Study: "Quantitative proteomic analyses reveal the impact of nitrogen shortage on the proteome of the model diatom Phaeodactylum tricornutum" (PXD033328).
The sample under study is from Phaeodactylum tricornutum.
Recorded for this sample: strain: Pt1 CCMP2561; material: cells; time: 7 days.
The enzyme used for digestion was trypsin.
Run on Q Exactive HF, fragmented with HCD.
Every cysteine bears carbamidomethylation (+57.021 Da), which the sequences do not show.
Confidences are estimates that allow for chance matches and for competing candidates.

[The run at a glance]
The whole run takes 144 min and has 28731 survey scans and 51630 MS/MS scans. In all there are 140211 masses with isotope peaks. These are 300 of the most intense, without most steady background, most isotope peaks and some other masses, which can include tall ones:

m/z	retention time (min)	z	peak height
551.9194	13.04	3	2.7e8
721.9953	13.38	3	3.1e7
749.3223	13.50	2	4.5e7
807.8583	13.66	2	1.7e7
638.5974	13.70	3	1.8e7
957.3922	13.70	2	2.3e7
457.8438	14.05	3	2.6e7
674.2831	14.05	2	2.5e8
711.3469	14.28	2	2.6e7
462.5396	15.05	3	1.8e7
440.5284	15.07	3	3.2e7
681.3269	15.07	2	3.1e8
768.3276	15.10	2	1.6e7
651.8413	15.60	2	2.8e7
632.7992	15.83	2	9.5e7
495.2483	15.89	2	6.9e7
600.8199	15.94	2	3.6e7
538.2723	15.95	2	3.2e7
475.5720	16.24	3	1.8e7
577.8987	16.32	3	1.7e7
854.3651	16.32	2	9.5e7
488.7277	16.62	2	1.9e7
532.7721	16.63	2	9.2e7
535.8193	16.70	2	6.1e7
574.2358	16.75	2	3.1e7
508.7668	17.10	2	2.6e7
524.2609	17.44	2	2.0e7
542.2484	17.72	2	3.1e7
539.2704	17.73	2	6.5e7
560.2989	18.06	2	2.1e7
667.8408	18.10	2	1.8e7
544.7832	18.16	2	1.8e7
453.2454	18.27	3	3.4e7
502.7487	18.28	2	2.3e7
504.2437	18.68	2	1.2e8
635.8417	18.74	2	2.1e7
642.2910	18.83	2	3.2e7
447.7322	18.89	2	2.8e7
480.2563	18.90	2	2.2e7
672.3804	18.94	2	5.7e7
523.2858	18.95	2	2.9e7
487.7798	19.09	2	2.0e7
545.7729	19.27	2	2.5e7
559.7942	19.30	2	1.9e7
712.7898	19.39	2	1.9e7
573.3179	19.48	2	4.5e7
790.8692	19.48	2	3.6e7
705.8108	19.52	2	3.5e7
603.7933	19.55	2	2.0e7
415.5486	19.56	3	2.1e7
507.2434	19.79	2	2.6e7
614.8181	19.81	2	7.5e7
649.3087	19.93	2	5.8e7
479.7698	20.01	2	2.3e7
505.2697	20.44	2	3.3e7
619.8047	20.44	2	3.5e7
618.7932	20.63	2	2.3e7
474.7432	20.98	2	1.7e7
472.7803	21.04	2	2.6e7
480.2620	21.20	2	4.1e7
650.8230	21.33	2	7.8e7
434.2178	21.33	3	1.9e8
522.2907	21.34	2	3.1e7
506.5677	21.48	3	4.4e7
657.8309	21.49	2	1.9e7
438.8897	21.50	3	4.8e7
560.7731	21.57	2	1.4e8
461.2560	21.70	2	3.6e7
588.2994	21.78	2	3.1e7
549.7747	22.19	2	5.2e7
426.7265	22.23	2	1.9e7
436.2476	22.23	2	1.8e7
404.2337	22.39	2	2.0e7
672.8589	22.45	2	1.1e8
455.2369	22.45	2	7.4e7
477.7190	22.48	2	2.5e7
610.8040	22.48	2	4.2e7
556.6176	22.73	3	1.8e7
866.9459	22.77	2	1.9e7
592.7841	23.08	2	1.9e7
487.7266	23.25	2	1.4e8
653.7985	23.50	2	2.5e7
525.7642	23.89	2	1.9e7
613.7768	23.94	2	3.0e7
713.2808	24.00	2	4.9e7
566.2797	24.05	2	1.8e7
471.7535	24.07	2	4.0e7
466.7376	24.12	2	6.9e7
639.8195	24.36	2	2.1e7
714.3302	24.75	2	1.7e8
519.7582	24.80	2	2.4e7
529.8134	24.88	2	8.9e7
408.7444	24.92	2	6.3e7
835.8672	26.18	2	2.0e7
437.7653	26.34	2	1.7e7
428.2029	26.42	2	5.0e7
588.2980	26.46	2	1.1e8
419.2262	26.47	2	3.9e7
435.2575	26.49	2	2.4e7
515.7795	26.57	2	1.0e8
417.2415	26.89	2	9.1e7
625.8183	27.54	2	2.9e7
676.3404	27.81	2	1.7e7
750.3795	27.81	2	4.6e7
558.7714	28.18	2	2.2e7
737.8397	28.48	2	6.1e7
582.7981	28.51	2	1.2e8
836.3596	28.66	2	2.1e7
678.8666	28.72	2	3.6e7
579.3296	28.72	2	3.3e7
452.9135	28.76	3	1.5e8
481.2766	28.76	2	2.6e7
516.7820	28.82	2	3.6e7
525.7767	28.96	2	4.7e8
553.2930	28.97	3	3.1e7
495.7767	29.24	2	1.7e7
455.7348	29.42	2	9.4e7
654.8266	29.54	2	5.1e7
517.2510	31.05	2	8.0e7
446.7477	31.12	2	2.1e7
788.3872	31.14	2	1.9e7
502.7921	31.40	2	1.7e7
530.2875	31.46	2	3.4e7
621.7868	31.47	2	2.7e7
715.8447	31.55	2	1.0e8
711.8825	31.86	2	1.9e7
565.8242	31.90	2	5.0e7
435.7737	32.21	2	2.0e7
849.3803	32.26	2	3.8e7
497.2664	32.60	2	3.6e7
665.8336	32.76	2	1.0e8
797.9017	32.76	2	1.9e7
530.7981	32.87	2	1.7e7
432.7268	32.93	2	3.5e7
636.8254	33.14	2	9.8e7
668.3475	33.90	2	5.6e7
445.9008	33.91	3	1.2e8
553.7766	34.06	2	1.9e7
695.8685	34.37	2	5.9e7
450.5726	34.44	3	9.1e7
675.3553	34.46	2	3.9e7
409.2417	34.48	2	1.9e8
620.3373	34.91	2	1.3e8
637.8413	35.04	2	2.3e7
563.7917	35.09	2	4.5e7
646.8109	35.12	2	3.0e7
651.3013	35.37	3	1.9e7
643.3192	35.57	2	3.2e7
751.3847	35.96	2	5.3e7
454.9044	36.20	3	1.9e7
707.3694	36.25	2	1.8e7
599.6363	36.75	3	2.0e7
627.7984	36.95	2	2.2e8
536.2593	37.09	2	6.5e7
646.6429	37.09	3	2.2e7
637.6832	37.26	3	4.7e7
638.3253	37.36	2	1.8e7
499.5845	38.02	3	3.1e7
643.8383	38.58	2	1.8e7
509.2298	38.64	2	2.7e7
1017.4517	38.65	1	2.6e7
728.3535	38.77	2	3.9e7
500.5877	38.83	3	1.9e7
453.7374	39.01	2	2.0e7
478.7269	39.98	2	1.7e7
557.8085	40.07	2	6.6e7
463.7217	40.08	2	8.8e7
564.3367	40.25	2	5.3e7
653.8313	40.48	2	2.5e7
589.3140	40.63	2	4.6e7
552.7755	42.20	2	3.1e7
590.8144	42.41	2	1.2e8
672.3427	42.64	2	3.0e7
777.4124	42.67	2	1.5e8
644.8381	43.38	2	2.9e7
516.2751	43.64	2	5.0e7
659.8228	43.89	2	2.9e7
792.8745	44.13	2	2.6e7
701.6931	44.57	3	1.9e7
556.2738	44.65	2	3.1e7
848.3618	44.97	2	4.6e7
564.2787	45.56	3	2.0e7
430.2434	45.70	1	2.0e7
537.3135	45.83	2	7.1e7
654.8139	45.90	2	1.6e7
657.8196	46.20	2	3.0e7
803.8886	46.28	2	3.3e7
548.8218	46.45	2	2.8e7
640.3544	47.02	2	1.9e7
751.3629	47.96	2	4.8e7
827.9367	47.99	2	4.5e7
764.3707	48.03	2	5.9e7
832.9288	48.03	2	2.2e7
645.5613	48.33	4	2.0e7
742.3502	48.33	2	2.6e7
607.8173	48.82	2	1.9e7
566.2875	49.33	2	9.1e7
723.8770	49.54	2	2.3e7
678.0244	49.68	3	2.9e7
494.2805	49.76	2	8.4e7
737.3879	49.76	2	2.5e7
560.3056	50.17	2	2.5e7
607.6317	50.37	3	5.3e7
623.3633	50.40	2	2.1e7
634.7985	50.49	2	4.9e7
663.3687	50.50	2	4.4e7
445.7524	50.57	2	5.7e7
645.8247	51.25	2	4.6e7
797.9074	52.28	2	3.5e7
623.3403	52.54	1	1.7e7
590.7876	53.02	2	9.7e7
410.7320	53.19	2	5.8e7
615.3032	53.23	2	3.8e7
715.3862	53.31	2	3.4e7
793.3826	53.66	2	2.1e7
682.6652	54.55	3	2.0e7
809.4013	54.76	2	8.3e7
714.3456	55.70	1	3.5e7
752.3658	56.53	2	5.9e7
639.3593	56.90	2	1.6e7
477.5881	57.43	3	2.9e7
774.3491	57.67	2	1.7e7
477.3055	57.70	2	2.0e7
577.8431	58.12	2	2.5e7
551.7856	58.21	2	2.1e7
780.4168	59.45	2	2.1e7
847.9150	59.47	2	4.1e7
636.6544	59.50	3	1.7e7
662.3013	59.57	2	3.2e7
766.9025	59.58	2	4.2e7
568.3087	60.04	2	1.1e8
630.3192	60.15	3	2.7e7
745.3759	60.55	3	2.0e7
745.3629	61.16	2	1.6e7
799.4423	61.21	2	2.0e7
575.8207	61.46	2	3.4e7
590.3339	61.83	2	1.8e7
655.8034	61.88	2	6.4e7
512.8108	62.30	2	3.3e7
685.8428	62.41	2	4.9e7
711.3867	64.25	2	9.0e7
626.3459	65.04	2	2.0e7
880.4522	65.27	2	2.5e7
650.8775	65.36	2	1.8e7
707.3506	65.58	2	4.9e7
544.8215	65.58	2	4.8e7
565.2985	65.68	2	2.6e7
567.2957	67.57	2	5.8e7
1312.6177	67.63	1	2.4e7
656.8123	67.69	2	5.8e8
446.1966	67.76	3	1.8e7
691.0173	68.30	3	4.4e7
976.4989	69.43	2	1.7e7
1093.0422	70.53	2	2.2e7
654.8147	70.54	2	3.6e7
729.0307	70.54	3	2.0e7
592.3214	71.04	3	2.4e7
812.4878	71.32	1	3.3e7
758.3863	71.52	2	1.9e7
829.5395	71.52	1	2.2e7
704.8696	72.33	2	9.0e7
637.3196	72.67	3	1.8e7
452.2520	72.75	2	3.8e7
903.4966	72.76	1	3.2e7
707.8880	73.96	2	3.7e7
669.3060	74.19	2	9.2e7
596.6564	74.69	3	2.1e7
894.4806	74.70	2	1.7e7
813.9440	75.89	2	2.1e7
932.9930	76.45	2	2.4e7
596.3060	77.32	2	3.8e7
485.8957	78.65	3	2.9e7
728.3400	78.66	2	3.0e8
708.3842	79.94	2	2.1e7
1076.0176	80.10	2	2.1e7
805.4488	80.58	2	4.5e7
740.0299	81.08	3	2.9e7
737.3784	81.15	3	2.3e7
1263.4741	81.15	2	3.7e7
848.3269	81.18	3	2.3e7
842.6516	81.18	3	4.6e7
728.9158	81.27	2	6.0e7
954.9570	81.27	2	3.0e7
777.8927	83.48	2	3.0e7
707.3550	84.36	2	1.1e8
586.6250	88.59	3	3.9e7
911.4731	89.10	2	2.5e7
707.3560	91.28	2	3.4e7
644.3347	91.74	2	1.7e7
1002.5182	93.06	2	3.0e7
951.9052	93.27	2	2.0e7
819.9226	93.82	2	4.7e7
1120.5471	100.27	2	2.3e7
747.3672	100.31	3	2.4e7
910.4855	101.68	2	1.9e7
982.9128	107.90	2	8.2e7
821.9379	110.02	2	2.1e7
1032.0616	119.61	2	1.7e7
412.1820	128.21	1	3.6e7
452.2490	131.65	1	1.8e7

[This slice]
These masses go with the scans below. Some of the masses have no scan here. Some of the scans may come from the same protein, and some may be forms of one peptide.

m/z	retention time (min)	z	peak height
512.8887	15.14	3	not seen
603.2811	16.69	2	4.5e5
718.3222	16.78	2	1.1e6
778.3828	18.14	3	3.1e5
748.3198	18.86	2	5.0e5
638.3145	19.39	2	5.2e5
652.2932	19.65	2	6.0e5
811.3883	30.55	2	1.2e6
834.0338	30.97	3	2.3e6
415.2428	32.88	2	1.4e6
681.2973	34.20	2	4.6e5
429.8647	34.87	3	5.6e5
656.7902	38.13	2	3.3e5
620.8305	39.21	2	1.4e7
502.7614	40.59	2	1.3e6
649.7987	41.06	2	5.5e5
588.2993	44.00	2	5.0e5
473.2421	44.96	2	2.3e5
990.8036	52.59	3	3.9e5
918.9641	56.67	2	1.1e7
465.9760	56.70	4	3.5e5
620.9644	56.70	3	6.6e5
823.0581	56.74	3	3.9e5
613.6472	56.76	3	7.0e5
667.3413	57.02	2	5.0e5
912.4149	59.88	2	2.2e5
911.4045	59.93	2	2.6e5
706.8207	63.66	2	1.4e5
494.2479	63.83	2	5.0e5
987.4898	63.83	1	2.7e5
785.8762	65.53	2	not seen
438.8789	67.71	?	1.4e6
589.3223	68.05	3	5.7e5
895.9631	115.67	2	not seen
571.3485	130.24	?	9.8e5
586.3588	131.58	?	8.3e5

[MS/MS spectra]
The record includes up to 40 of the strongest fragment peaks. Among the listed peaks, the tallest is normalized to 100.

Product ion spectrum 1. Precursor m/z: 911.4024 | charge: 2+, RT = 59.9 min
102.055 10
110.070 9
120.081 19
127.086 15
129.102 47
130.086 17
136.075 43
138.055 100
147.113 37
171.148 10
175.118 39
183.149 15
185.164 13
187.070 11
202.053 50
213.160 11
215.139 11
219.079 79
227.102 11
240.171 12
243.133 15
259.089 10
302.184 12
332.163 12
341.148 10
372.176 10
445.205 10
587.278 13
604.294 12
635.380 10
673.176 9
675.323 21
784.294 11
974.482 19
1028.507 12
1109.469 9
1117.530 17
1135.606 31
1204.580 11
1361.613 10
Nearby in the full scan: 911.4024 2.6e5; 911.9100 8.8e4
Fragment matches:
- 147.113: y1 +K
- 604.294: y5
- 675.323: y6 +A
- 1117.530: y10
- 1361.613: y12 +ED
- 219.079: b2 +AM(ox)
- 332.163: b3 +L
- 129.102: y1-H2O
- 130.086: y1-NH3
- 372.176: int LEE
- 102.055: imm E
Peptide: AM(ox)LEEDAEELAQEEAK - high, 90%
From: PPM-type phosphatase domain-containing protein (PTTT1_LOCUS54540, A0A8J9T827)

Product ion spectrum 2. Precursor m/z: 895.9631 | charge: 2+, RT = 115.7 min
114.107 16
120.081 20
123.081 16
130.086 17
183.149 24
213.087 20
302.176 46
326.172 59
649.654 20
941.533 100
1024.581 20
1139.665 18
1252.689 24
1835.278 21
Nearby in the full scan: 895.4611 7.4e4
Fragment matches:
- 941.533: y8
- 213.087: b2 +DP
- 326.172: b3 +I
- 1024.581: y9-CH4SO
- 1252.689: y11-CH4SO
- 120.081: imm F
Peptide: DPIFDLM(ox)PVLTNLER picked at isotope +2 - low, 60%; other - low, 40%
From: SHSP domain-containing protein (PTTT1_LOCUS29852, A0A8J9X3Q3), if the peptide is right

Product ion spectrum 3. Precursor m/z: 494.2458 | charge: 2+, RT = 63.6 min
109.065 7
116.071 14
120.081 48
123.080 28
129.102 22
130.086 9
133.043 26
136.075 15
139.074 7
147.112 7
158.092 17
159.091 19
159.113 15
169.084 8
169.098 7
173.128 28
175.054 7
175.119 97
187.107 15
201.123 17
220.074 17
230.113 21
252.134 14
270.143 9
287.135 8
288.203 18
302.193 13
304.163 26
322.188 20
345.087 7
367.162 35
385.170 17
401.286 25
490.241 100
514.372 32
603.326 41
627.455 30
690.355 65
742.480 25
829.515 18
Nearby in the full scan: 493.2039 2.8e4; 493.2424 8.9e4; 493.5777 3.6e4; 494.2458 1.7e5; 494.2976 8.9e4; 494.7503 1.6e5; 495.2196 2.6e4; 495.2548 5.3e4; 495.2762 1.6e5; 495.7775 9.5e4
Fragment matches:
- 175.119: y1 +R
- 304.163: y2 +E
- 490.241: y3 +W
- 603.326: y4 +L
- 690.355: y5 +S
- 385.170: b4
- 158.092: y1-NH3
- 287.135: y2-NH3
- 367.162: b4-H2O
- 270.143: a3
- 159.113: int SV-CO
- 169.098: int SV-H2O
- 173.128: int SL-CO
- 187.107: int SV
- 201.123: int SL
- 159.091: imm W
Peptide: (pyro)-QSVSLWER - very high, 99%
From: Photosystem II protein D1 (psbA, A0T0G9)

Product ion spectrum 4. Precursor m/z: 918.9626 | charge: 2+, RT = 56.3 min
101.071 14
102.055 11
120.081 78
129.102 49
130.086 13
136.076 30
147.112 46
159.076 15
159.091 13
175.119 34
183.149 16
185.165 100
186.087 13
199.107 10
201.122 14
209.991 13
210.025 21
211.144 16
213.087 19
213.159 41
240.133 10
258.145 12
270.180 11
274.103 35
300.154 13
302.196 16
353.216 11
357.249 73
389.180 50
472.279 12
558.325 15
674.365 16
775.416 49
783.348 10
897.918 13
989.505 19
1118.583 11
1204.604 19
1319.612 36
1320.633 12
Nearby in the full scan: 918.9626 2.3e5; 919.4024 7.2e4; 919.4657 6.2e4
Fragment matches:
- 147.112: y1 +K
- 357.249: y3 +PI
- 472.279: y4 +D
- 674.365: y6 +TT
- 775.416: y7 +T
- 989.505: y9 +DV
- 1204.604: y11 +SQ
- 1319.612: y12 +D
- 213.159: b2 +IV
- 270.180: b3 +G
- 129.102: y1-H2O
- 130.086: y1-NH3
- 353.216: b4-H2O
- 185.165: a2
- 159.076: int GT
- 183.149: int PI-CO
- 201.122: int VT
- 211.144: int PI
- 213.087: int DP
- 240.133: int VGT-H2O
- 258.145: int VGT
- 101.071: imm Q
- 120.081: imm F
Peptide: IVGTFDSQDVTTTDPIK - very high, 99%
From: Uncharacterized protein (PTTT1_LOCUS23007, A0A8J9S702)

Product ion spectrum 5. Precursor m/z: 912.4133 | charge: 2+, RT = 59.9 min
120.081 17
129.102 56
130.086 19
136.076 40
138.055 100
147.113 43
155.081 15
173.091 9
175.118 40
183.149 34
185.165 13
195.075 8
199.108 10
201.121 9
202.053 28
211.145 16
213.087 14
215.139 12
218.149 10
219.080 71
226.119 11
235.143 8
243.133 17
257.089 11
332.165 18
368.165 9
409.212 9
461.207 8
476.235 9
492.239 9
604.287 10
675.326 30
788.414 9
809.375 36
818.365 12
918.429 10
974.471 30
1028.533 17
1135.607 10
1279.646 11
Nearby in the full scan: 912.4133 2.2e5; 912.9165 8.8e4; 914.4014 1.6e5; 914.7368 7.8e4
Fragment matches:
- 147.113: y1 +K
- 218.149: y2 +A
- 476.235: y4 +EE
- 604.287: y5 +Q
- 675.326: y6 +A
- 788.414: y7 +L
- 219.080: b2 +AM(ox)
- 332.165: b3 +L
- 461.207: b4 +E
- 129.102: y1-H2O
- 130.086: y1-NH3
- 201.121: y2-NH3
- 155.081: b2-CH4SO
Peptide: AM(ox)LEEDAEELAQEEAK picked at isotope +2 - very high, 99%
From: PPM-type phosphatase domain-containing protein (PTTT1_LOCUS54540, A0A8J9T827)

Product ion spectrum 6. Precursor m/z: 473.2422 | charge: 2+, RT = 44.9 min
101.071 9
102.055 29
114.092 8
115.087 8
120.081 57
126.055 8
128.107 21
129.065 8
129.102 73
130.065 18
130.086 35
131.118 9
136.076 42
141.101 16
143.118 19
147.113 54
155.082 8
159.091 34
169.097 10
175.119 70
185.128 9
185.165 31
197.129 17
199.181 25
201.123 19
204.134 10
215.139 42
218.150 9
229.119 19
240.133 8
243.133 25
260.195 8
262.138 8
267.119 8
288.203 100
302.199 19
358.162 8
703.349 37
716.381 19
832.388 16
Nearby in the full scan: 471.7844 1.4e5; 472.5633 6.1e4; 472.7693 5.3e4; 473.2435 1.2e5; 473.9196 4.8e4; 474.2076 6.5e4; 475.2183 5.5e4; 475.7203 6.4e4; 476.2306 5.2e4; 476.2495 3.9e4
Fragment matches:
- 175.119: y1 +R
- 288.203: y2 +I
- 703.349: y5 +WND
- 832.388: y6 +E
- 243.133: b2 +IE
- 215.139: a2
- 102.055: imm E
- 159.091: imm W
Peptide: IEWNDIR - high, 95%
From: C2 domain-containing protein (PHATRDRAFT_49389, B7GAF5)

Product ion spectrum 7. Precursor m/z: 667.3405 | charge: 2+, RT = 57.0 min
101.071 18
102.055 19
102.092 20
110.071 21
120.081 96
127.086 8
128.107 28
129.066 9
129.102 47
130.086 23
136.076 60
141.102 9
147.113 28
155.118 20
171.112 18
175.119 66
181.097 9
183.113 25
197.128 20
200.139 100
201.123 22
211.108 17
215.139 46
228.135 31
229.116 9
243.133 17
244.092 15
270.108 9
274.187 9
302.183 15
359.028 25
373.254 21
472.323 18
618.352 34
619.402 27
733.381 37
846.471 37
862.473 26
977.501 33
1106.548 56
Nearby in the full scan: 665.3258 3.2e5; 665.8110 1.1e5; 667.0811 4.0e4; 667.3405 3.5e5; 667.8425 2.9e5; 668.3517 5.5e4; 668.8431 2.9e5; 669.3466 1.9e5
Fragment matches:
- 175.119: y1 +R
- 274.187: y2 +V
- 373.254: y3 +V
- 472.323: y4 +V
- 619.402: y5 +F
- 862.473: y7 +NE
- 977.501: y8 +D
- 1106.548: y9 +E
- 228.135: b2 +NL
- 211.108: b2-NH3
- 200.139: a2
- 215.139: int LE-CO
- 243.133: int LE
- 244.092: int NE
- 102.055: imm E
- 120.081: imm F
Peptide: NLEDNEFVVVR - very high, 99%
From: C2 domain-containing protein (PHATRDRAFT_49389, B7GAF5)

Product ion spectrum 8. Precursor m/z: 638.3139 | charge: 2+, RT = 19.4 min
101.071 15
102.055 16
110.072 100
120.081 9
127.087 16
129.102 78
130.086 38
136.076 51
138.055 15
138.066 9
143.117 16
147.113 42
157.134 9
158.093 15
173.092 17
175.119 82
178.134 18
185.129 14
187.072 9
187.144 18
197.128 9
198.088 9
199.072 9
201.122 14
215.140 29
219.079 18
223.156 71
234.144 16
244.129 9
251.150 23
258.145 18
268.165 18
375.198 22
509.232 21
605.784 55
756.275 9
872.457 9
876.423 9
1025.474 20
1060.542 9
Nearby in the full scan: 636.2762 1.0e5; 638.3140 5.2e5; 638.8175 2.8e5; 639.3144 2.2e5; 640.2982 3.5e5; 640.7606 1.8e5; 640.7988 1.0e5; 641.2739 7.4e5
Fragment matches:
- 147.113: y1 +K
- 1025.474: y8
- 251.150: b2 +HI
- 509.232: b4 +EE
- 129.102: y1-H2O
- 130.086: y1-NH3
- 258.145: y2-H2O
- 375.198: y6-H2O++
- 223.156: a2
- 101.071: imm Q
- 102.055: imm E
- 110.072: imm H
- 136.076: imm Y
Peptide: HIEELQSYEK - moderate, 65%; other - very low, 35%
From: C2 domain-containing protein (PHATRDRAFT_49389, B7GAF5), if the peptide is right

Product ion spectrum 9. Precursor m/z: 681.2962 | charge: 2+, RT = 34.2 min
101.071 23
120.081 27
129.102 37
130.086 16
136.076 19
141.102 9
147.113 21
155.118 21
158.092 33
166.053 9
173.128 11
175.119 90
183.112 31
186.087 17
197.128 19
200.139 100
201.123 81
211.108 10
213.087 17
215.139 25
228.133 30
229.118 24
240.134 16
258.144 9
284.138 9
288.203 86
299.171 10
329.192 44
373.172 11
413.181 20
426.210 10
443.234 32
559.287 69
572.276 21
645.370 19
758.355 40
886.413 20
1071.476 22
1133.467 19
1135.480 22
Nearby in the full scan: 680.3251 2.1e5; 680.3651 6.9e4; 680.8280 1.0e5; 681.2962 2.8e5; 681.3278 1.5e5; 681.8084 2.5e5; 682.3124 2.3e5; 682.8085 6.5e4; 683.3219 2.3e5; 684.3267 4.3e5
Fragment matches:
- 175.119: y1 +R
- 329.192: y3 +PG
- 443.234: y4 +N
- 572.276: y5 +E
- 758.355: y6 +W
- 886.413: y7 +Q
- 1133.467: y9 +SC
- 229.118: b2 +DI
- 158.092: y1-NH3
- 426.210: y4-NH3
- 211.108: b2-H2O
- 201.123: a2
- 101.071: imm Q
Peptide: DISCQWENPGR - very high, 99%
From: Uncharacterized protein (PTTT1_LOCUS47731, A0A8J9TD33)

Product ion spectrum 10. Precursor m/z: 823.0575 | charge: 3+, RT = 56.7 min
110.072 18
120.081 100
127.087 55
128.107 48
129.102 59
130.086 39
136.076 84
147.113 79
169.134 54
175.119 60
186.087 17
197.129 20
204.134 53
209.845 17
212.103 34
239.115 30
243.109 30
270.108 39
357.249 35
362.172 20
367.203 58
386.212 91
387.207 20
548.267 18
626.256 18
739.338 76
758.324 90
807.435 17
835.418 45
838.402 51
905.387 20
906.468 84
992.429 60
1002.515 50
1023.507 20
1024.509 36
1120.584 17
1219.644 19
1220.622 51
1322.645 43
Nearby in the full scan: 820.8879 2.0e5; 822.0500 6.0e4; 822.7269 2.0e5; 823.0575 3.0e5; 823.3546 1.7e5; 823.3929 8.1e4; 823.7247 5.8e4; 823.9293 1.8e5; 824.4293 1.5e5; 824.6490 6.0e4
Fragment matches:
- 147.113: y1 +K
- 204.134: y2 +G
- 367.203: y3 +Y
- 807.435: y8
- 1023.507: y10 +SE
- 1219.644: y12 +PV
- 239.115: b2 +TH
- 626.256: b6
- 739.338: b7 +I
- 838.402: b8 +V
- 129.102: y1-H2O
- 130.086: y1-NH3
- 992.429: b19-NH3++
- 169.134: int PV-CO
- 186.087: int GQ
- 197.129: int PV
- 243.109: int GQG
- 362.172: int VFD
- 110.072: imm H
- 120.081: imm F
- 136.076: imm Y
- 1024.509: y10 iso1
Peptide: THQDSGIVFDM(ox)PVSEGQGVVYGK picked at isotope +1 - high, 90%
From: 20 kDa chaperonin, chloroplastic (PTTT1_LOCUS7215, A0A8J9SZJ8)

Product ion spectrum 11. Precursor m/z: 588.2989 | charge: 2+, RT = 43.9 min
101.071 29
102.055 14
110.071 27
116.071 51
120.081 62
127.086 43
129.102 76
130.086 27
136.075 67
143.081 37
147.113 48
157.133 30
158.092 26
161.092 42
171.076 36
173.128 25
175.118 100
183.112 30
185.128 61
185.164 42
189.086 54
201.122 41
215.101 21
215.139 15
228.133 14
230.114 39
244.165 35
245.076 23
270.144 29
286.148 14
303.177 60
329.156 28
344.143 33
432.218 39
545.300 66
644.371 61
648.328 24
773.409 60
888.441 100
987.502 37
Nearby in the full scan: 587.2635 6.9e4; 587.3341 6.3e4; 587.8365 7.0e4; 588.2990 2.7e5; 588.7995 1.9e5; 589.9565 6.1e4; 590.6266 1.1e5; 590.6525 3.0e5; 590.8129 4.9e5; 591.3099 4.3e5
Fragment matches:
- 175.118: y1 +R
- 303.177: y3 +GA
- 432.218: y4 +E
- 545.300: y5 +L
- 644.371: y6 +V
- 773.409: y7 +E
- 888.441: y8 +D
- 987.502: y9 +V
- 189.086: b2 +ST
- 158.092: y1-NH3
- 286.148: y3-NH3
- 171.076: b2-H2O
- 270.144: b3-H2O
- 161.092: a2
- 173.128: int TV-CO
- 183.112: int TV-H2O
- 201.122: int TV
- 215.101: int VD
- 245.076: int DE
- 344.143: int VDE
- 102.055: imm E
Peptide: STVDEVLEGAR - very high, 99%
From: Apyrase (PHATRDRAFT_bd1628, B7S3X2)

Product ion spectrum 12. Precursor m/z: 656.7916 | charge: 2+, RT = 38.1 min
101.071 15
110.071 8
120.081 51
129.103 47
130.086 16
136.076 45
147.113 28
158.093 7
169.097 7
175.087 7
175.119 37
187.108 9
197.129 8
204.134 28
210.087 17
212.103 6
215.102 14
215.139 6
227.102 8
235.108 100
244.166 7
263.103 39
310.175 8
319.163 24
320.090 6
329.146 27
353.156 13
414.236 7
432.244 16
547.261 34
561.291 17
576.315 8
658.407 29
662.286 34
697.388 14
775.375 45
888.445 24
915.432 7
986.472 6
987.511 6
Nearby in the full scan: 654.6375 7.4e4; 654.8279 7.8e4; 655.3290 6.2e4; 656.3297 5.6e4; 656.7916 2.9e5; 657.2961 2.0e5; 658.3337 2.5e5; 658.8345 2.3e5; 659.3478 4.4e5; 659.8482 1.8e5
Fragment matches:
- 147.113: y1 +K
- 204.134: y2 +G
- 319.163: y3 +D
- 432.244: y4 +I
- 561.291: y5 +E
- 775.375: y7 +DV
- 263.103: b2 +DF
- 129.103: y1-H2O
- 130.086: y1-NH3
- 187.108: y2-NH3
- 414.236: y4-H2O
- 235.108: a2
- 215.102: int DV
- 320.090: int GM(ox)D
- 120.081: imm F
Peptide: DFAGM(ox)DVEIDGK - very high, 98%
From: 20 kDa chaperonin, chloroplastic (PTTT1_LOCUS7215, A0A8J9SZJ8)

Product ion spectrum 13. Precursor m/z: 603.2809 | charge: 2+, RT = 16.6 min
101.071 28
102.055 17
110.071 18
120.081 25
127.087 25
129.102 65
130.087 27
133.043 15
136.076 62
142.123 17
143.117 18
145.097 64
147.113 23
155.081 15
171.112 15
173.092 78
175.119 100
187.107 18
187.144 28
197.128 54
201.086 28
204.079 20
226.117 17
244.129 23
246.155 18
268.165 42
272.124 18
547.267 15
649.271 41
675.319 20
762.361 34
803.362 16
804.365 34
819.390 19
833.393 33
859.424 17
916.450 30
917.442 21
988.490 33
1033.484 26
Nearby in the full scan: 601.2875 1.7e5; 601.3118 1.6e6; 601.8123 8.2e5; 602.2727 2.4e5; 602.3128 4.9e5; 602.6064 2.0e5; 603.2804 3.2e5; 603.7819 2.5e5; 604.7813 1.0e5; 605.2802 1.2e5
Fragment matches:
- 175.119: y1 +R
- 246.155: y2 +A
- 649.271: y5 +CNE
- 762.361: y6 +I
- 833.393: y7 +A
- 173.092: b2 +TA
- 244.129: b3 +A
- 155.081: b2-H2O
- 226.117: b3-H2O
- 145.097: a2
- 272.124: int AAE
- 102.055: imm E
- 133.043: imm C(cam)
Peptide: TAAEAICNEAR - very high, 99%
From: PPM-type phosphatase domain-containing protein (PHATRDRAFT_50148, B7GD42)

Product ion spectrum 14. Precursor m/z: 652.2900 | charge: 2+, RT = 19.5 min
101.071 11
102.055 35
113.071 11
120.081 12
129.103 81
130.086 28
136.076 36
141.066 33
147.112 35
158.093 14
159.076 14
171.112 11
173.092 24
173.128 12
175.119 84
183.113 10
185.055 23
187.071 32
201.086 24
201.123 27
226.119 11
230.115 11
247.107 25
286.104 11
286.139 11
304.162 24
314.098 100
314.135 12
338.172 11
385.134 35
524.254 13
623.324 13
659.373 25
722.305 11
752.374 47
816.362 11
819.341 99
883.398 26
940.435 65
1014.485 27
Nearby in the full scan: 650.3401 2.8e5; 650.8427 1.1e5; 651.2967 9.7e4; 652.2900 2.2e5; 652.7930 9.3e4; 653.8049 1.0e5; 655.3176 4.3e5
Fragment matches:
- 175.119: y1 +R
- 304.162: y2 +E
- 816.362: y6
- 187.071: b2 +AD
- 158.093: y1-NH3
- 524.254: y4-CH4SO
- 623.324: y5-CH4SO
- 940.435: y8-CH4SO
- 159.076: a2
- 102.055: imm E
Peptide: ADLGMEVM(ox)HER - moderate, 75%; ADLGM(ox)EVMHER - very low, 15%
The fragments leave the site open.
From: Photosystem II protein D1 (psbA, A0T0G9)

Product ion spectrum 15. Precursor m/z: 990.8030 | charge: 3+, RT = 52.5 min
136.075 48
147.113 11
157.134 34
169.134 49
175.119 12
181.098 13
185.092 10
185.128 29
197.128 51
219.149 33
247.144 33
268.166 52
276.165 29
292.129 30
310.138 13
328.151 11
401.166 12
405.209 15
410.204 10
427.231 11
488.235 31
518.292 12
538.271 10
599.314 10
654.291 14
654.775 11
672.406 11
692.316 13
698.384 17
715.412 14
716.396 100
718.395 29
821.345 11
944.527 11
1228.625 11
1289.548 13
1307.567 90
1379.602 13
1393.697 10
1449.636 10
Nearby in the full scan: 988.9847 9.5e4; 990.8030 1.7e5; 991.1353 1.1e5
Fragment matches:
- 147.113: y1 +K
- 692.316: y6
- 821.345: y7 +E
- 1307.567: y12
- 654.291: y12++
- 1449.636: y14 +AA
- 247.144: b2 +FV
- 410.204: b3 +Y
- 538.271: b4 +Q
- 1289.548: y12-H2O
- 219.149: a2
- 268.166: int PVA
- 310.138: int PET-H2O
- 328.151: int PET
- 136.075: imm Y
Peptide: FVYQPETVSTATPVAAPSSSQEESEEAK picked at isotope +1 - high, 90%
From: Uncharacterized protein (PTTT1_LOCUS9026, A0A8J9S419)

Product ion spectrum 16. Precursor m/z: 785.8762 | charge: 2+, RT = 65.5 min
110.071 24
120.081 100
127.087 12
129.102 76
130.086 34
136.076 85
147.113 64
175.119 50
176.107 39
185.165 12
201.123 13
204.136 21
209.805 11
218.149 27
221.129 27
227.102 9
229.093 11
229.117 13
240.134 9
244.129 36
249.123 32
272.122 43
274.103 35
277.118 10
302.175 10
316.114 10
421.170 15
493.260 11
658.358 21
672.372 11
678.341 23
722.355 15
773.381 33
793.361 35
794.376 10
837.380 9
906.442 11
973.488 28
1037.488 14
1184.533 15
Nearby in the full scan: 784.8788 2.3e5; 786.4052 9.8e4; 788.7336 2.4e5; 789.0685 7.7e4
Fragment matches:
- 175.119: y1 +R
- 722.355: y6
- 837.380: y7 +D
- 1037.488: y9 +SL
- 249.123: b2 +FT
- 421.170: b4 +GD
- 773.381: y7-CH4SO
- 221.129: a2
- 274.103: int TGD
- 120.081: imm F
Peptide: FTGDLSLDSVDM(ox)VR - high, 90%
From: 20 kDa chaperonin, chloroplastic (PTTT1_LOCUS7215, A0A8J9SZJ8)

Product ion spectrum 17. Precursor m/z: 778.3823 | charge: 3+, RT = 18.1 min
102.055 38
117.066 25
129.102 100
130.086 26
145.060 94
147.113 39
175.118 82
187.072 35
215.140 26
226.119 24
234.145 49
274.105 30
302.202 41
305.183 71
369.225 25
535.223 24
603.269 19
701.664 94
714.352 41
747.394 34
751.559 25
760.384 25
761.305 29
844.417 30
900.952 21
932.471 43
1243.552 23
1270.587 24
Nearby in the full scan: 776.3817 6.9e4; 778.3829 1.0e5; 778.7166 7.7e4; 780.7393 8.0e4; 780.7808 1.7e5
Fragment matches:
- 147.113: y1 +K
- 234.145: y2 +S
- 305.183: y3 +A
- 747.394: y7
- 932.471: y9 +AN
- 844.417: y16++
- 900.952: y17++ +L
- 145.060: b2 +SG
- 274.105: b3 +E
- 129.102: y1-H2O
- 130.086: y1-NH3
- 1270.587: b13-NH3
- 117.066: a2
- 187.072: int GE
- 215.140: int TL
- 102.055: imm E
Peptide: SGEGTTLVDKNNANANTNNLASK - high, 90%
From: Uncharacterized protein (PTTT1_LOCUS9026, A0A8J9S419)

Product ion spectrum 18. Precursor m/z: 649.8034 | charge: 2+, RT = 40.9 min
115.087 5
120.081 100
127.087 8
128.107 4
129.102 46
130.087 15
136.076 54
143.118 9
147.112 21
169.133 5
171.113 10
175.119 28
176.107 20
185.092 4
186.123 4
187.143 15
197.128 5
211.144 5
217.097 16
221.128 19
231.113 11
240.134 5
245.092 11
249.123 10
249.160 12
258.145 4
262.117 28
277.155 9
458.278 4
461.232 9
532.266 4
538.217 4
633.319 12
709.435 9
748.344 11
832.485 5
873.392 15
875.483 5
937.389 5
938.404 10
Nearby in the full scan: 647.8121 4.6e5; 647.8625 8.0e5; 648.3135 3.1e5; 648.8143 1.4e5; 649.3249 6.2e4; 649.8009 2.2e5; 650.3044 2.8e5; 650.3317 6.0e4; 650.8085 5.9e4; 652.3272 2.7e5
Fragment matches:
- 147.112: y1 +K
- 538.217: y4 +DM(ox)E
- 937.389: y8
- 249.123: b2 +FT
- 129.102: y1-H2O
- 130.087: y1-NH3
- 258.145: y2-H2O
- 873.392: y8-CH4SO
- 231.113: b2-H2O
- 221.128: a2
- 120.081: imm F
Peptide: FTIGDNIDM(ox)EK - high, 90%
From: SHSP domain-containing protein (PTTT1_LOCUS29852, A0A8J9X3Q3)

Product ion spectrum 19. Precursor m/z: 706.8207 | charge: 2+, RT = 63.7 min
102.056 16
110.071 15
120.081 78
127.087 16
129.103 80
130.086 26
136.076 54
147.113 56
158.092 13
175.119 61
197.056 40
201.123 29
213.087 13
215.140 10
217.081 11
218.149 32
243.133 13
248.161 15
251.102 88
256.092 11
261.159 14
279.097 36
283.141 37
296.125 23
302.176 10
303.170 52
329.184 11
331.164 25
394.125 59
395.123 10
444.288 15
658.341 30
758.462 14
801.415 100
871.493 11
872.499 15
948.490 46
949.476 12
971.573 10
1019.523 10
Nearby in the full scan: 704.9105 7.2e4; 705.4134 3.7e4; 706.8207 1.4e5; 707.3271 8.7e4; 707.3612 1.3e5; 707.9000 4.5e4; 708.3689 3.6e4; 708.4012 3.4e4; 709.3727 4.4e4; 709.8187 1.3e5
Fragment matches:
- 175.119: y1 +R
- 444.288: y4 +VLG
- 801.415: y8
- 948.490: y9 +F
- 1019.523: y10 +A
- 279.097: b2 +DY
- 394.125: b3 +D
- 158.092: y1-NH3
- 251.102: a2
- 120.081: imm F
- 136.076: imm Y
Peptide: DYDAFGANDVLGR - moderate, 80%; other - very low, 20%
From: C2 domain-containing protein (PHATRDRAFT_49389, B7GAF5), if the peptide is right

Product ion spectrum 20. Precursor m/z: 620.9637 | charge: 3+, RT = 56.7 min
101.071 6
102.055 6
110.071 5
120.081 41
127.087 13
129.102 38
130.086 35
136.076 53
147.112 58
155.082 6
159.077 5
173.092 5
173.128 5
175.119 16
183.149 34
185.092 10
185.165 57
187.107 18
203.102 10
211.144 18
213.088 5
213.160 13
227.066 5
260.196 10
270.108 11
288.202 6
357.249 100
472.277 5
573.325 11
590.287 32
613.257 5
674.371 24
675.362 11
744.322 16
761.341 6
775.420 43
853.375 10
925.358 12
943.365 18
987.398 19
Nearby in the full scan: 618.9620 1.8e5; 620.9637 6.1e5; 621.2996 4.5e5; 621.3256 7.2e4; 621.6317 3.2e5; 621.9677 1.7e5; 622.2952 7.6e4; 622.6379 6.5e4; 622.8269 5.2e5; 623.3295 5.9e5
Against scan 4, the neutral mass is about 23.96 Da heavier. Recurring here: scan 4's b2, y1, y3, y4, y6 and y7.
Fragment matches:
- 147.112: y1 +K
- 260.196: y2 +I
- 357.249: y3 +P
- 472.277: y4 +D
- 573.325: y5 +T
- 674.371: y6 +T
- 775.420: y7 +T
- 213.160: b2 +IV
- 987.398: b9
- 129.102: y1-H2O
- 130.086: y1-NH3
- 185.165: a2
- 159.077: int GT
- 183.149: int PI-CO
- 185.092: int DP-CO
- 203.102: int TT
- 211.144: int PI
- 213.088: int DP
- 101.071: imm Q
- 120.081: imm F
Peptide: IVGTFDSQDVTTTDPIK with an aluminium ion in place of three protons (+23.958 Da) (unlocalised) - high, 90%
From: Uncharacterized protein (PTTT1_LOCUS23007, A0A8J9S702)

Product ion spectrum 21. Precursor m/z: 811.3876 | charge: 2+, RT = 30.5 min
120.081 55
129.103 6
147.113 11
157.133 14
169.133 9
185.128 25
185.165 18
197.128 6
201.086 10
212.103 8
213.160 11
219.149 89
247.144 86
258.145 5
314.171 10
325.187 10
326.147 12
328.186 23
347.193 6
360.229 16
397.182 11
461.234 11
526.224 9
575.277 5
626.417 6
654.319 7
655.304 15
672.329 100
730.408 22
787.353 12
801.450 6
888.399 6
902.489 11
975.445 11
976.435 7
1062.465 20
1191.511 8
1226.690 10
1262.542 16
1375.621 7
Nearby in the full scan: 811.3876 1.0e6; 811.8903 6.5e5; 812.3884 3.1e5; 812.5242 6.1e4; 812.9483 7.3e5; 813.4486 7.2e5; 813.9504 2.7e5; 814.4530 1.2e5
Fragment matches:
- 147.113: y1 +K
- 347.193: y3 +AE
- 461.234: y4 +N
- 575.277: y5 +N
- 672.329: y6 +P
- 787.353: y7 +D
- 888.399: y8 +T
- 975.445: y9 +S
- 1062.465: y10 +S
- 1191.511: y11 +E
- 1262.542: y12 +A
- 1375.621: y13 +I
- 247.144: b2 +FV
- 360.229: b3 +I
- 129.103: y1-H2O
- 258.145: y2-H2O
- 654.319: y6-H2O
- 655.304: y6-NH3
- 219.149: a2
- 157.133: int IA-CO
- 185.128: int IA
- 185.165: int VI-CO
- 201.086: int AE
- 212.103: int PN
- 213.160: int VI
- 314.171: int IAE
- 326.147: int PNN
- 397.182: int PNNA
- 526.224: int PNNAE
- 120.081: imm F
Peptide: FVIAESSTDPNNAEK - very high, 99%
From: Uncharacterized protein (PTTT1_LOCUS9026, A0A8J9S419)

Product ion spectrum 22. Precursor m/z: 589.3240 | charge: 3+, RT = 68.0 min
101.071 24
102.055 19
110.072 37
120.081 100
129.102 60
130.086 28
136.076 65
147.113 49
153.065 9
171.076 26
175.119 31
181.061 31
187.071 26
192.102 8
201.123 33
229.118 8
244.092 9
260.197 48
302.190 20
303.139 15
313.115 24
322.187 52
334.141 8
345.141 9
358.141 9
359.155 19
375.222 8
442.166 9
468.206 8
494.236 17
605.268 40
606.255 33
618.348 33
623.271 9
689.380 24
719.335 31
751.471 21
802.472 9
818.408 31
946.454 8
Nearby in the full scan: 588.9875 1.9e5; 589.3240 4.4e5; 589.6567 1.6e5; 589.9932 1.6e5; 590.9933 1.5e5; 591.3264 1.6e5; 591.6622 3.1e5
Fragment matches:
- 147.113: y1 +K
- 260.197: y2 +L
- 375.222: y3 +D
- 618.348: y6 +SGV
- 689.380: y7 +A
- 802.472: y8 +L
- 623.271: b5
- 129.102: y1-H2O
- 130.086: y1-NH3
- 468.206: b4-H2O
- 605.268: b5-H2O
- 606.255: b5-NH3
- 303.139: b5-H2O++
- 719.335: b6-NH3
- 818.408: b7-NH3
- 946.454: b8-NH3
- 101.071: a1
- 201.123: int EV-CO
- 229.118: int EV
- 359.155: int SGVD
- 102.055: imm E
- 110.072: imm H
Peptide: QEVEHIVQLASGVDLK picked at isotope +1 - high, 90%
From: Prolyl 4-hydroxylase alpha subunit domain-containing protein (PTTT1_LOCUS43885, A0A8J9X757)

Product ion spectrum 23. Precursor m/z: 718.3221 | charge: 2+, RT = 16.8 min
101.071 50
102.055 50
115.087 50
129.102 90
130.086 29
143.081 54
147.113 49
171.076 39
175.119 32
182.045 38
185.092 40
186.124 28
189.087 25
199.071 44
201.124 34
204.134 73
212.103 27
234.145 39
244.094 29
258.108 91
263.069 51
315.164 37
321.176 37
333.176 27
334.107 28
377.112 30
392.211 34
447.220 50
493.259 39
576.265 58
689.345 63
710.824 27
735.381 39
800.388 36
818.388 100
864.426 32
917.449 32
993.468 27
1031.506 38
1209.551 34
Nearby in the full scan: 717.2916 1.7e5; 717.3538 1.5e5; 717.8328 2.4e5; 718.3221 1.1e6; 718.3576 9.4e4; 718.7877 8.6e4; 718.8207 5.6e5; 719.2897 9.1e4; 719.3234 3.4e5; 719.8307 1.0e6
Fragment matches:
- 147.113: y1 +K
- 204.134: y2 +G
- 333.176: y3 +E
- 447.220: y4 +N
- 576.265: y5 +E
- 689.345: y6 +L
- 818.388: y7 +E
- 917.449: y8 +V
- 1031.506: y9 +N
- 143.081: b2 +AA
- 258.108: b3 +D
- 129.102: y1-H2O
- 130.086: y1-NH3
- 186.124: y2-H2O
- 315.164: y3-H2O
- 115.087: a2
- 244.094: int EN
- 263.069: int DM(ox)
- 334.107: int ADM(ox)
- 377.112: int DM(ox)N
- 102.055: imm E
Peptide: AADM(ox)NVELENEGK - very high, 99%
From: SHSP domain-containing protein (PTTT1_LOCUS29852, A0A8J9X3Q3)

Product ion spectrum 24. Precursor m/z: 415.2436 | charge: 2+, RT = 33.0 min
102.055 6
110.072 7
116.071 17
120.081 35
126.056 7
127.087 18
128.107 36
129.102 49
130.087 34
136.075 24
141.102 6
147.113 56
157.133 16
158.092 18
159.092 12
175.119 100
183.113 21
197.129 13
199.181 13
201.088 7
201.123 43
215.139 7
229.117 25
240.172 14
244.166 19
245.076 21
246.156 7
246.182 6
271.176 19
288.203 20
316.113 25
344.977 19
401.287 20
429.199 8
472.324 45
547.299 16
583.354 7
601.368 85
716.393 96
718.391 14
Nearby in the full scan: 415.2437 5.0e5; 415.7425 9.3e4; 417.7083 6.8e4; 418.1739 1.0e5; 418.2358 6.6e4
Fragment matches:
- 175.119: y1 +R
- 288.203: y2 +L
- 401.287: y3 +L
- 472.324: y4 +A
- 601.368: y5 +E
- 716.393: y6 +D
- 229.117: b2 +ID
- 429.199: b4 +EA
- 158.092: y1-NH3
- 271.176: y2-NH3
- 583.354: y5-H2O
- 201.123: a2
- 201.088: int EA
- 245.076: int DE
- 316.113: int DEA
- 102.055: imm E
Peptide: IDEALLR - very low, 30%; LDEALLR - very low, 30%; LDEAIIR - very low, 30%
Leucine and isoleucine cannot be told apart here.
From: Prolyl 4-hydroxylase alpha subunit domain-containing protein (PTTT1_LOCUS43885, A0A8J9X757)

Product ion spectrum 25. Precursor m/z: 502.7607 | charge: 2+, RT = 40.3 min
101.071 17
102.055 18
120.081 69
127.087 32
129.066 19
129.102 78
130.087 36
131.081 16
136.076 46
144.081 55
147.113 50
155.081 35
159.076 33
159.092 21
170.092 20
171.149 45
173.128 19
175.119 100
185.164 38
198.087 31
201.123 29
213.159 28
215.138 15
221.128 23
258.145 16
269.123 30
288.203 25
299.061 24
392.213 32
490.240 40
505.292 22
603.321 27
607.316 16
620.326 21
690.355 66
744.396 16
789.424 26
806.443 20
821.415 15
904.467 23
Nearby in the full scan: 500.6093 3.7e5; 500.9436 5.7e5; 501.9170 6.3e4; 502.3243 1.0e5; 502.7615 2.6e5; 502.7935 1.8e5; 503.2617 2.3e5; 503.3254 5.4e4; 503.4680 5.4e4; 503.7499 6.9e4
Relative to scan 3, this peptide measures about 17.03 Da heavier. Recurring here: that scan's y1, y3, y4 and y5.
Fragment matches:
- 175.119: y1 +R
- 490.240: y3 +WE
- 603.321: y4 +L
- 690.355: y5 +S
- 789.424: y6 +V
- 198.087: b2-H2O
- 101.071: a1
- 102.055: imm E
- 159.092: imm W
Peptide: QSVSLWER - very high, 99%
From: Photosystem II protein D1 (psbA, A0T0G9)

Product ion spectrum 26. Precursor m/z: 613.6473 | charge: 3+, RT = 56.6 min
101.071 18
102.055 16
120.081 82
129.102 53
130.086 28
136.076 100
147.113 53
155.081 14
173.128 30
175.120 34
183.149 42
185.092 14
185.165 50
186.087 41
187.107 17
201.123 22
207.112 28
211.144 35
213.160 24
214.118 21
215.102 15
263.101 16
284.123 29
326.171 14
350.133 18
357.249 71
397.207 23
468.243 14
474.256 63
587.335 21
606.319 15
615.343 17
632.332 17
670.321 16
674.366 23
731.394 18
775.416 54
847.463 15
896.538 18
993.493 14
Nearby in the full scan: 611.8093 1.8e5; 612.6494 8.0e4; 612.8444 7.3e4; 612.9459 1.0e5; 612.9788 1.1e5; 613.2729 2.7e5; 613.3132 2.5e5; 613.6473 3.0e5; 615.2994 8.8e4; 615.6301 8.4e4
Fragment matches:
- 147.113: y1 +K
- 357.249: y3 +PI
- 674.366: y6 +TTD
- 775.416: y7 +T
- 213.160: b2 +IV
- 129.102: y1-H2O
- 130.086: y1-NH3
- 185.165: a2
- 326.171: int DPI
- 350.133: int FDS
- 101.071: imm Q
- 120.081: imm F
Peptide: IVGTFDSQDVTTTDPIK picked at isotope +2 - high, 90%
From: Uncharacterized protein (PTTT1_LOCUS23007, A0A8J9S702)

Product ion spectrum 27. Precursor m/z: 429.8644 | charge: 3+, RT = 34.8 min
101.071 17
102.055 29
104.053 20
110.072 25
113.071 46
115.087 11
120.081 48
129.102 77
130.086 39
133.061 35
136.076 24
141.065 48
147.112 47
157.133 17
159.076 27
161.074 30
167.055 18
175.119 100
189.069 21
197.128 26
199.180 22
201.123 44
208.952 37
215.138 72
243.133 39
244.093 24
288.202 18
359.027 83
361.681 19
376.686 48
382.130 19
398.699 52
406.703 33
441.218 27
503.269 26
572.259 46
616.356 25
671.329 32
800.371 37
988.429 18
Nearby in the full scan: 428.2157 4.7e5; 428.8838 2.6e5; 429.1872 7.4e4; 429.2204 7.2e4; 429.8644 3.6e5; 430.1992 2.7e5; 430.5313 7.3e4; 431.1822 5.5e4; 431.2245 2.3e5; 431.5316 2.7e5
Fragment matches:
- 175.119: y1 +R
- 441.218: y3 +HE
- 572.259: y4 +M
- 671.329: y5 +V
- 800.371: y6 +E
- 988.429: y8 +GM
- 159.076: a2
- 102.055: imm E
- 104.053: imm M
- 110.072: imm H
Peptide: ADLGMEVMHER - very high, 99%
From: Photosystem II protein D1 (psbA, A0T0G9)

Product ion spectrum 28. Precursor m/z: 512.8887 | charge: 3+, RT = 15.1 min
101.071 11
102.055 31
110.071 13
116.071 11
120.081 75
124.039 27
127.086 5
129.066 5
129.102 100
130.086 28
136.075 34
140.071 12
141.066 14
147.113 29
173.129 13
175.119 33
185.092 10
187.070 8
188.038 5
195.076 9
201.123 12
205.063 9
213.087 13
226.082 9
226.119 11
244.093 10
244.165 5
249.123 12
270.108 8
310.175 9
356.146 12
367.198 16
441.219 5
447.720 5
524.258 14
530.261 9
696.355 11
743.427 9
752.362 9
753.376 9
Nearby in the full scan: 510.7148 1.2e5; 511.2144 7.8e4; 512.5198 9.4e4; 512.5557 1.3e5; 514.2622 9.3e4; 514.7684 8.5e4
Fragment matches:
- 147.113: y1 +K
- 310.175: y2 +Y
- 367.198: y3 +G
- 530.261: y4 +Y
- 129.102: y1-H2O
- 130.086: y1-NH3
- 213.087: b2-H2O
- 102.055: a1
- 136.075: imm Y
Peptide: ETTENESTNYGYK picked at isotope +1 - high, 90%
From: Photosystem II protein D1 (psbA, A0T0G9)

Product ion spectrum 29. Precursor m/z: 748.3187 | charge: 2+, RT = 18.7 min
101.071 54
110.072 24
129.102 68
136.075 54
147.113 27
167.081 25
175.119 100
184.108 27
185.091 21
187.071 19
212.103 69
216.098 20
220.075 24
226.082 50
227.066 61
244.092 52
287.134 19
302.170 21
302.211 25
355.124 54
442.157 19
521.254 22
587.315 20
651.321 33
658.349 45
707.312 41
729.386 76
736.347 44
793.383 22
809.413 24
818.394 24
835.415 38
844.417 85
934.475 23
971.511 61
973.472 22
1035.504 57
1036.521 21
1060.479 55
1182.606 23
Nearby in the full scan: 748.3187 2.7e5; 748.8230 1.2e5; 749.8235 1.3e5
Fragment matches:
- 175.119: y1 +R
- 651.321: y5
- 793.383: y7 +AA
- 244.092: b2 +QD
- 587.315: y5-CH4SO
- 658.349: y6-CH4SO
- 729.386: y7-CH4SO
- 844.417: y8-CH4SO
- 226.082: b2-H2O
- 227.066: b2-NH3
- 355.124: b3-NH3
- 442.157: b4-NH3
- 101.071: a1
- 216.098: a2
Peptide: QDQSEDAASELM(ox)R - high, 90%
From: PPM-type phosphatase domain-containing protein (PTTT1_LOCUS54540, A0A8J9T827)

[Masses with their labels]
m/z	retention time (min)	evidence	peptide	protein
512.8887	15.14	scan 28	ETTENESTNYGYK picked at isotope +1	psbA
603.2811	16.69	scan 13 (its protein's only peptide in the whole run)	TAAEAICNEAR	PPM-type phosphatase domain-containing protein (B7GD42) (rests on one peptide)
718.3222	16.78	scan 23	AADM(ox)NVELENEGK	SHSP domain-containing protein (A0A8J9X3Q3)
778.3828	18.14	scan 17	SGEGTTLVDKNNANANTNNLASK	Uncharacterized protein (A0A8J9S419)
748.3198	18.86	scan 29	QDQSEDAASELM(ox)R	PPM-type phosphatase domain-containing protein (A0A8J9T827)
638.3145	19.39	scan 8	HIEELQSYEK (uncertain)	C2 domain-containing protein (B7GAF5), if the peptide is right
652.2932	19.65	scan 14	ADLGMEVM(ox)HER (site uncertain)	psbA
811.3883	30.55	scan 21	FVIAESSTDPNNAEK	Uncharacterized protein (A0A8J9S419)
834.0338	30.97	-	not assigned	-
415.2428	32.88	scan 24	IDEALLR (I or L uncertain)	Prolyl 4-hydroxylase alpha subunit domain-containing protein (A0A8J9X757)
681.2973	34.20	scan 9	DISCQWENPGR	Uncharacterized protein (A0A8J9TD33)
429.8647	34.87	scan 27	ADLGMEVMHER	psbA
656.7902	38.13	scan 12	DFAGM(ox)DVEIDGK	20 kDa chaperonin, chloroplastic (A0A8J9SZJ8)
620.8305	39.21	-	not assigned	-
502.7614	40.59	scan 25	QSVSLWER	psbA
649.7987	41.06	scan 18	FTIGDNIDM(ox)EK	SHSP domain-containing protein (A0A8J9X3Q3)
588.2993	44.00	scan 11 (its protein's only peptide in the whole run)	STVDEVLEGAR	Apyrase (B7S3X2) (rests on one peptide)
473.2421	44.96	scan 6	IEWNDIR	C2 domain-containing protein (B7GAF5)
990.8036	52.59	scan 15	FVYQPETVSTATPVAAPSSSQEESEEAK picked at isotope +1	Uncharacterized protein (A0A8J9S419)
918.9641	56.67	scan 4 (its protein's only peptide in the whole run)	IVGTFDSQDVTTTDPIK	Uncharacterized protein (A0A8J9S702) (rests on one peptide)
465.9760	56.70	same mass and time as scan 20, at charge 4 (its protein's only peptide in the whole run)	IVGTFDSQDVTTTDPIK with an aluminium ion in place of three protons (+23.958 Da); the site is not settled	Uncharacterized protein (A0A8J9S702) (rests on one peptide)
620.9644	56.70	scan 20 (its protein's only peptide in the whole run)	IVGTFDSQDVTTTDPIK + an aluminium ion in place of three protons (+23.958 Da) (site open)	Uncharacterized protein (A0A8J9S702) (rests on one peptide)
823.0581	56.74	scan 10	THQDSGIVFDM(ox)PVSEGQGVVYGK picked at isotope +1	20 kDa chaperonin, chloroplastic (A0A8J9SZJ8)
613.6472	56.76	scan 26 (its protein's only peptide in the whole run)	IVGTFDSQDVTTTDPIK picked at isotope +2	Uncharacterized protein (A0A8J9S702) (rests on one peptide)
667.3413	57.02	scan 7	NLEDNEFVVVR	C2 domain-containing protein (B7GAF5)
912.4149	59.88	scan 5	AM(ox)LEEDAEELAQEEAK picked at isotope +2	PPM-type phosphatase domain-containing protein (A0A8J9T827)
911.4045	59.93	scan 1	AM(ox)LEEDAEELAQEEAK	PPM-type phosphatase domain-containing protein (A0A8J9T827)
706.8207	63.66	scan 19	DYDAFGANDVLGR (uncertain)	C2 domain-containing protein (B7GAF5), if the peptide is right
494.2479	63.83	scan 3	(pyro)-QSVSLWER	psbA
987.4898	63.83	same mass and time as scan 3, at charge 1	(pyro)-QSVSLWER	psbA
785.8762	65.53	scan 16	FTGDLSLDSVDM(ox)VR	20 kDa chaperonin, chloroplastic (A0A8J9SZJ8)
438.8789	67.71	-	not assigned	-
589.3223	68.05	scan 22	QEVEHIVQLASGVDLK picked at isotope +1	Prolyl 4-hydroxylase alpha subunit domain-containing protein (A0A8J9X757)
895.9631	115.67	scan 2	DPIFDLM(ox)PVLTNLER picked at isotope +2 (uncertain)	SHSP domain-containing protein (A0A8J9X3Q3), if the peptide is right
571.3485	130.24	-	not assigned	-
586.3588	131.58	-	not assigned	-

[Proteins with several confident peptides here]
- Scans 1, 5 and 29: 2 peptides of PPM-type phosphatase domain-containing protein (PTTT1_LOCUS54540, A0A8J9T827). These scans cover residues 134-146 and 253-268 of its 359 residues.
- Scans 3, 14, 25, 27 and 28: 3 peptides of Photosystem II protein D1 (psbA, A0T0G9). These scans cover residues 9-16, 226-238 and 324-334 of its 360 residues.
- Scans 6 and 7: 2 peptides of C2 domain-containing protein (PHATRDRAFT_49389, B7GAF5). These scans cover residues 230-240 and 749-755 of its 2792 residues. Scans 8 and 19 may belong here too.
- Scans 10, 12 and 16: 3 peptides of 20 kDa chaperonin, chloroplastic (PTTT1_LOCUS7215, A0A8J9SZJ8). These scans cover residues 94-116, 141-154 and 218-229 of its 243 residues.
- Scans 15, 17 and 21: 3 peptides of Uncharacterized protein (PTTT1_LOCUS9026, A0A8J9S419). These scans cover residues 84-98, 173-200 and 361-383 of its 526 residues.
- Scans 18 and 23: 2 peptides of SHSP domain-containing protein (PTTT1_LOCUS29852, A0A8J9X3Q3). These scans cover residues 76-88 and 113-123 of its 163 residues. Scan 2 may belong here too.
- Scans 22 and 24: 2 peptides of Prolyl 4-hydroxylase alpha subunit domain-containing protein (PTTT1_LOCUS43885, A0A8J9X757). These scans cover residues 24-39 and 92-98 of its 203 residues.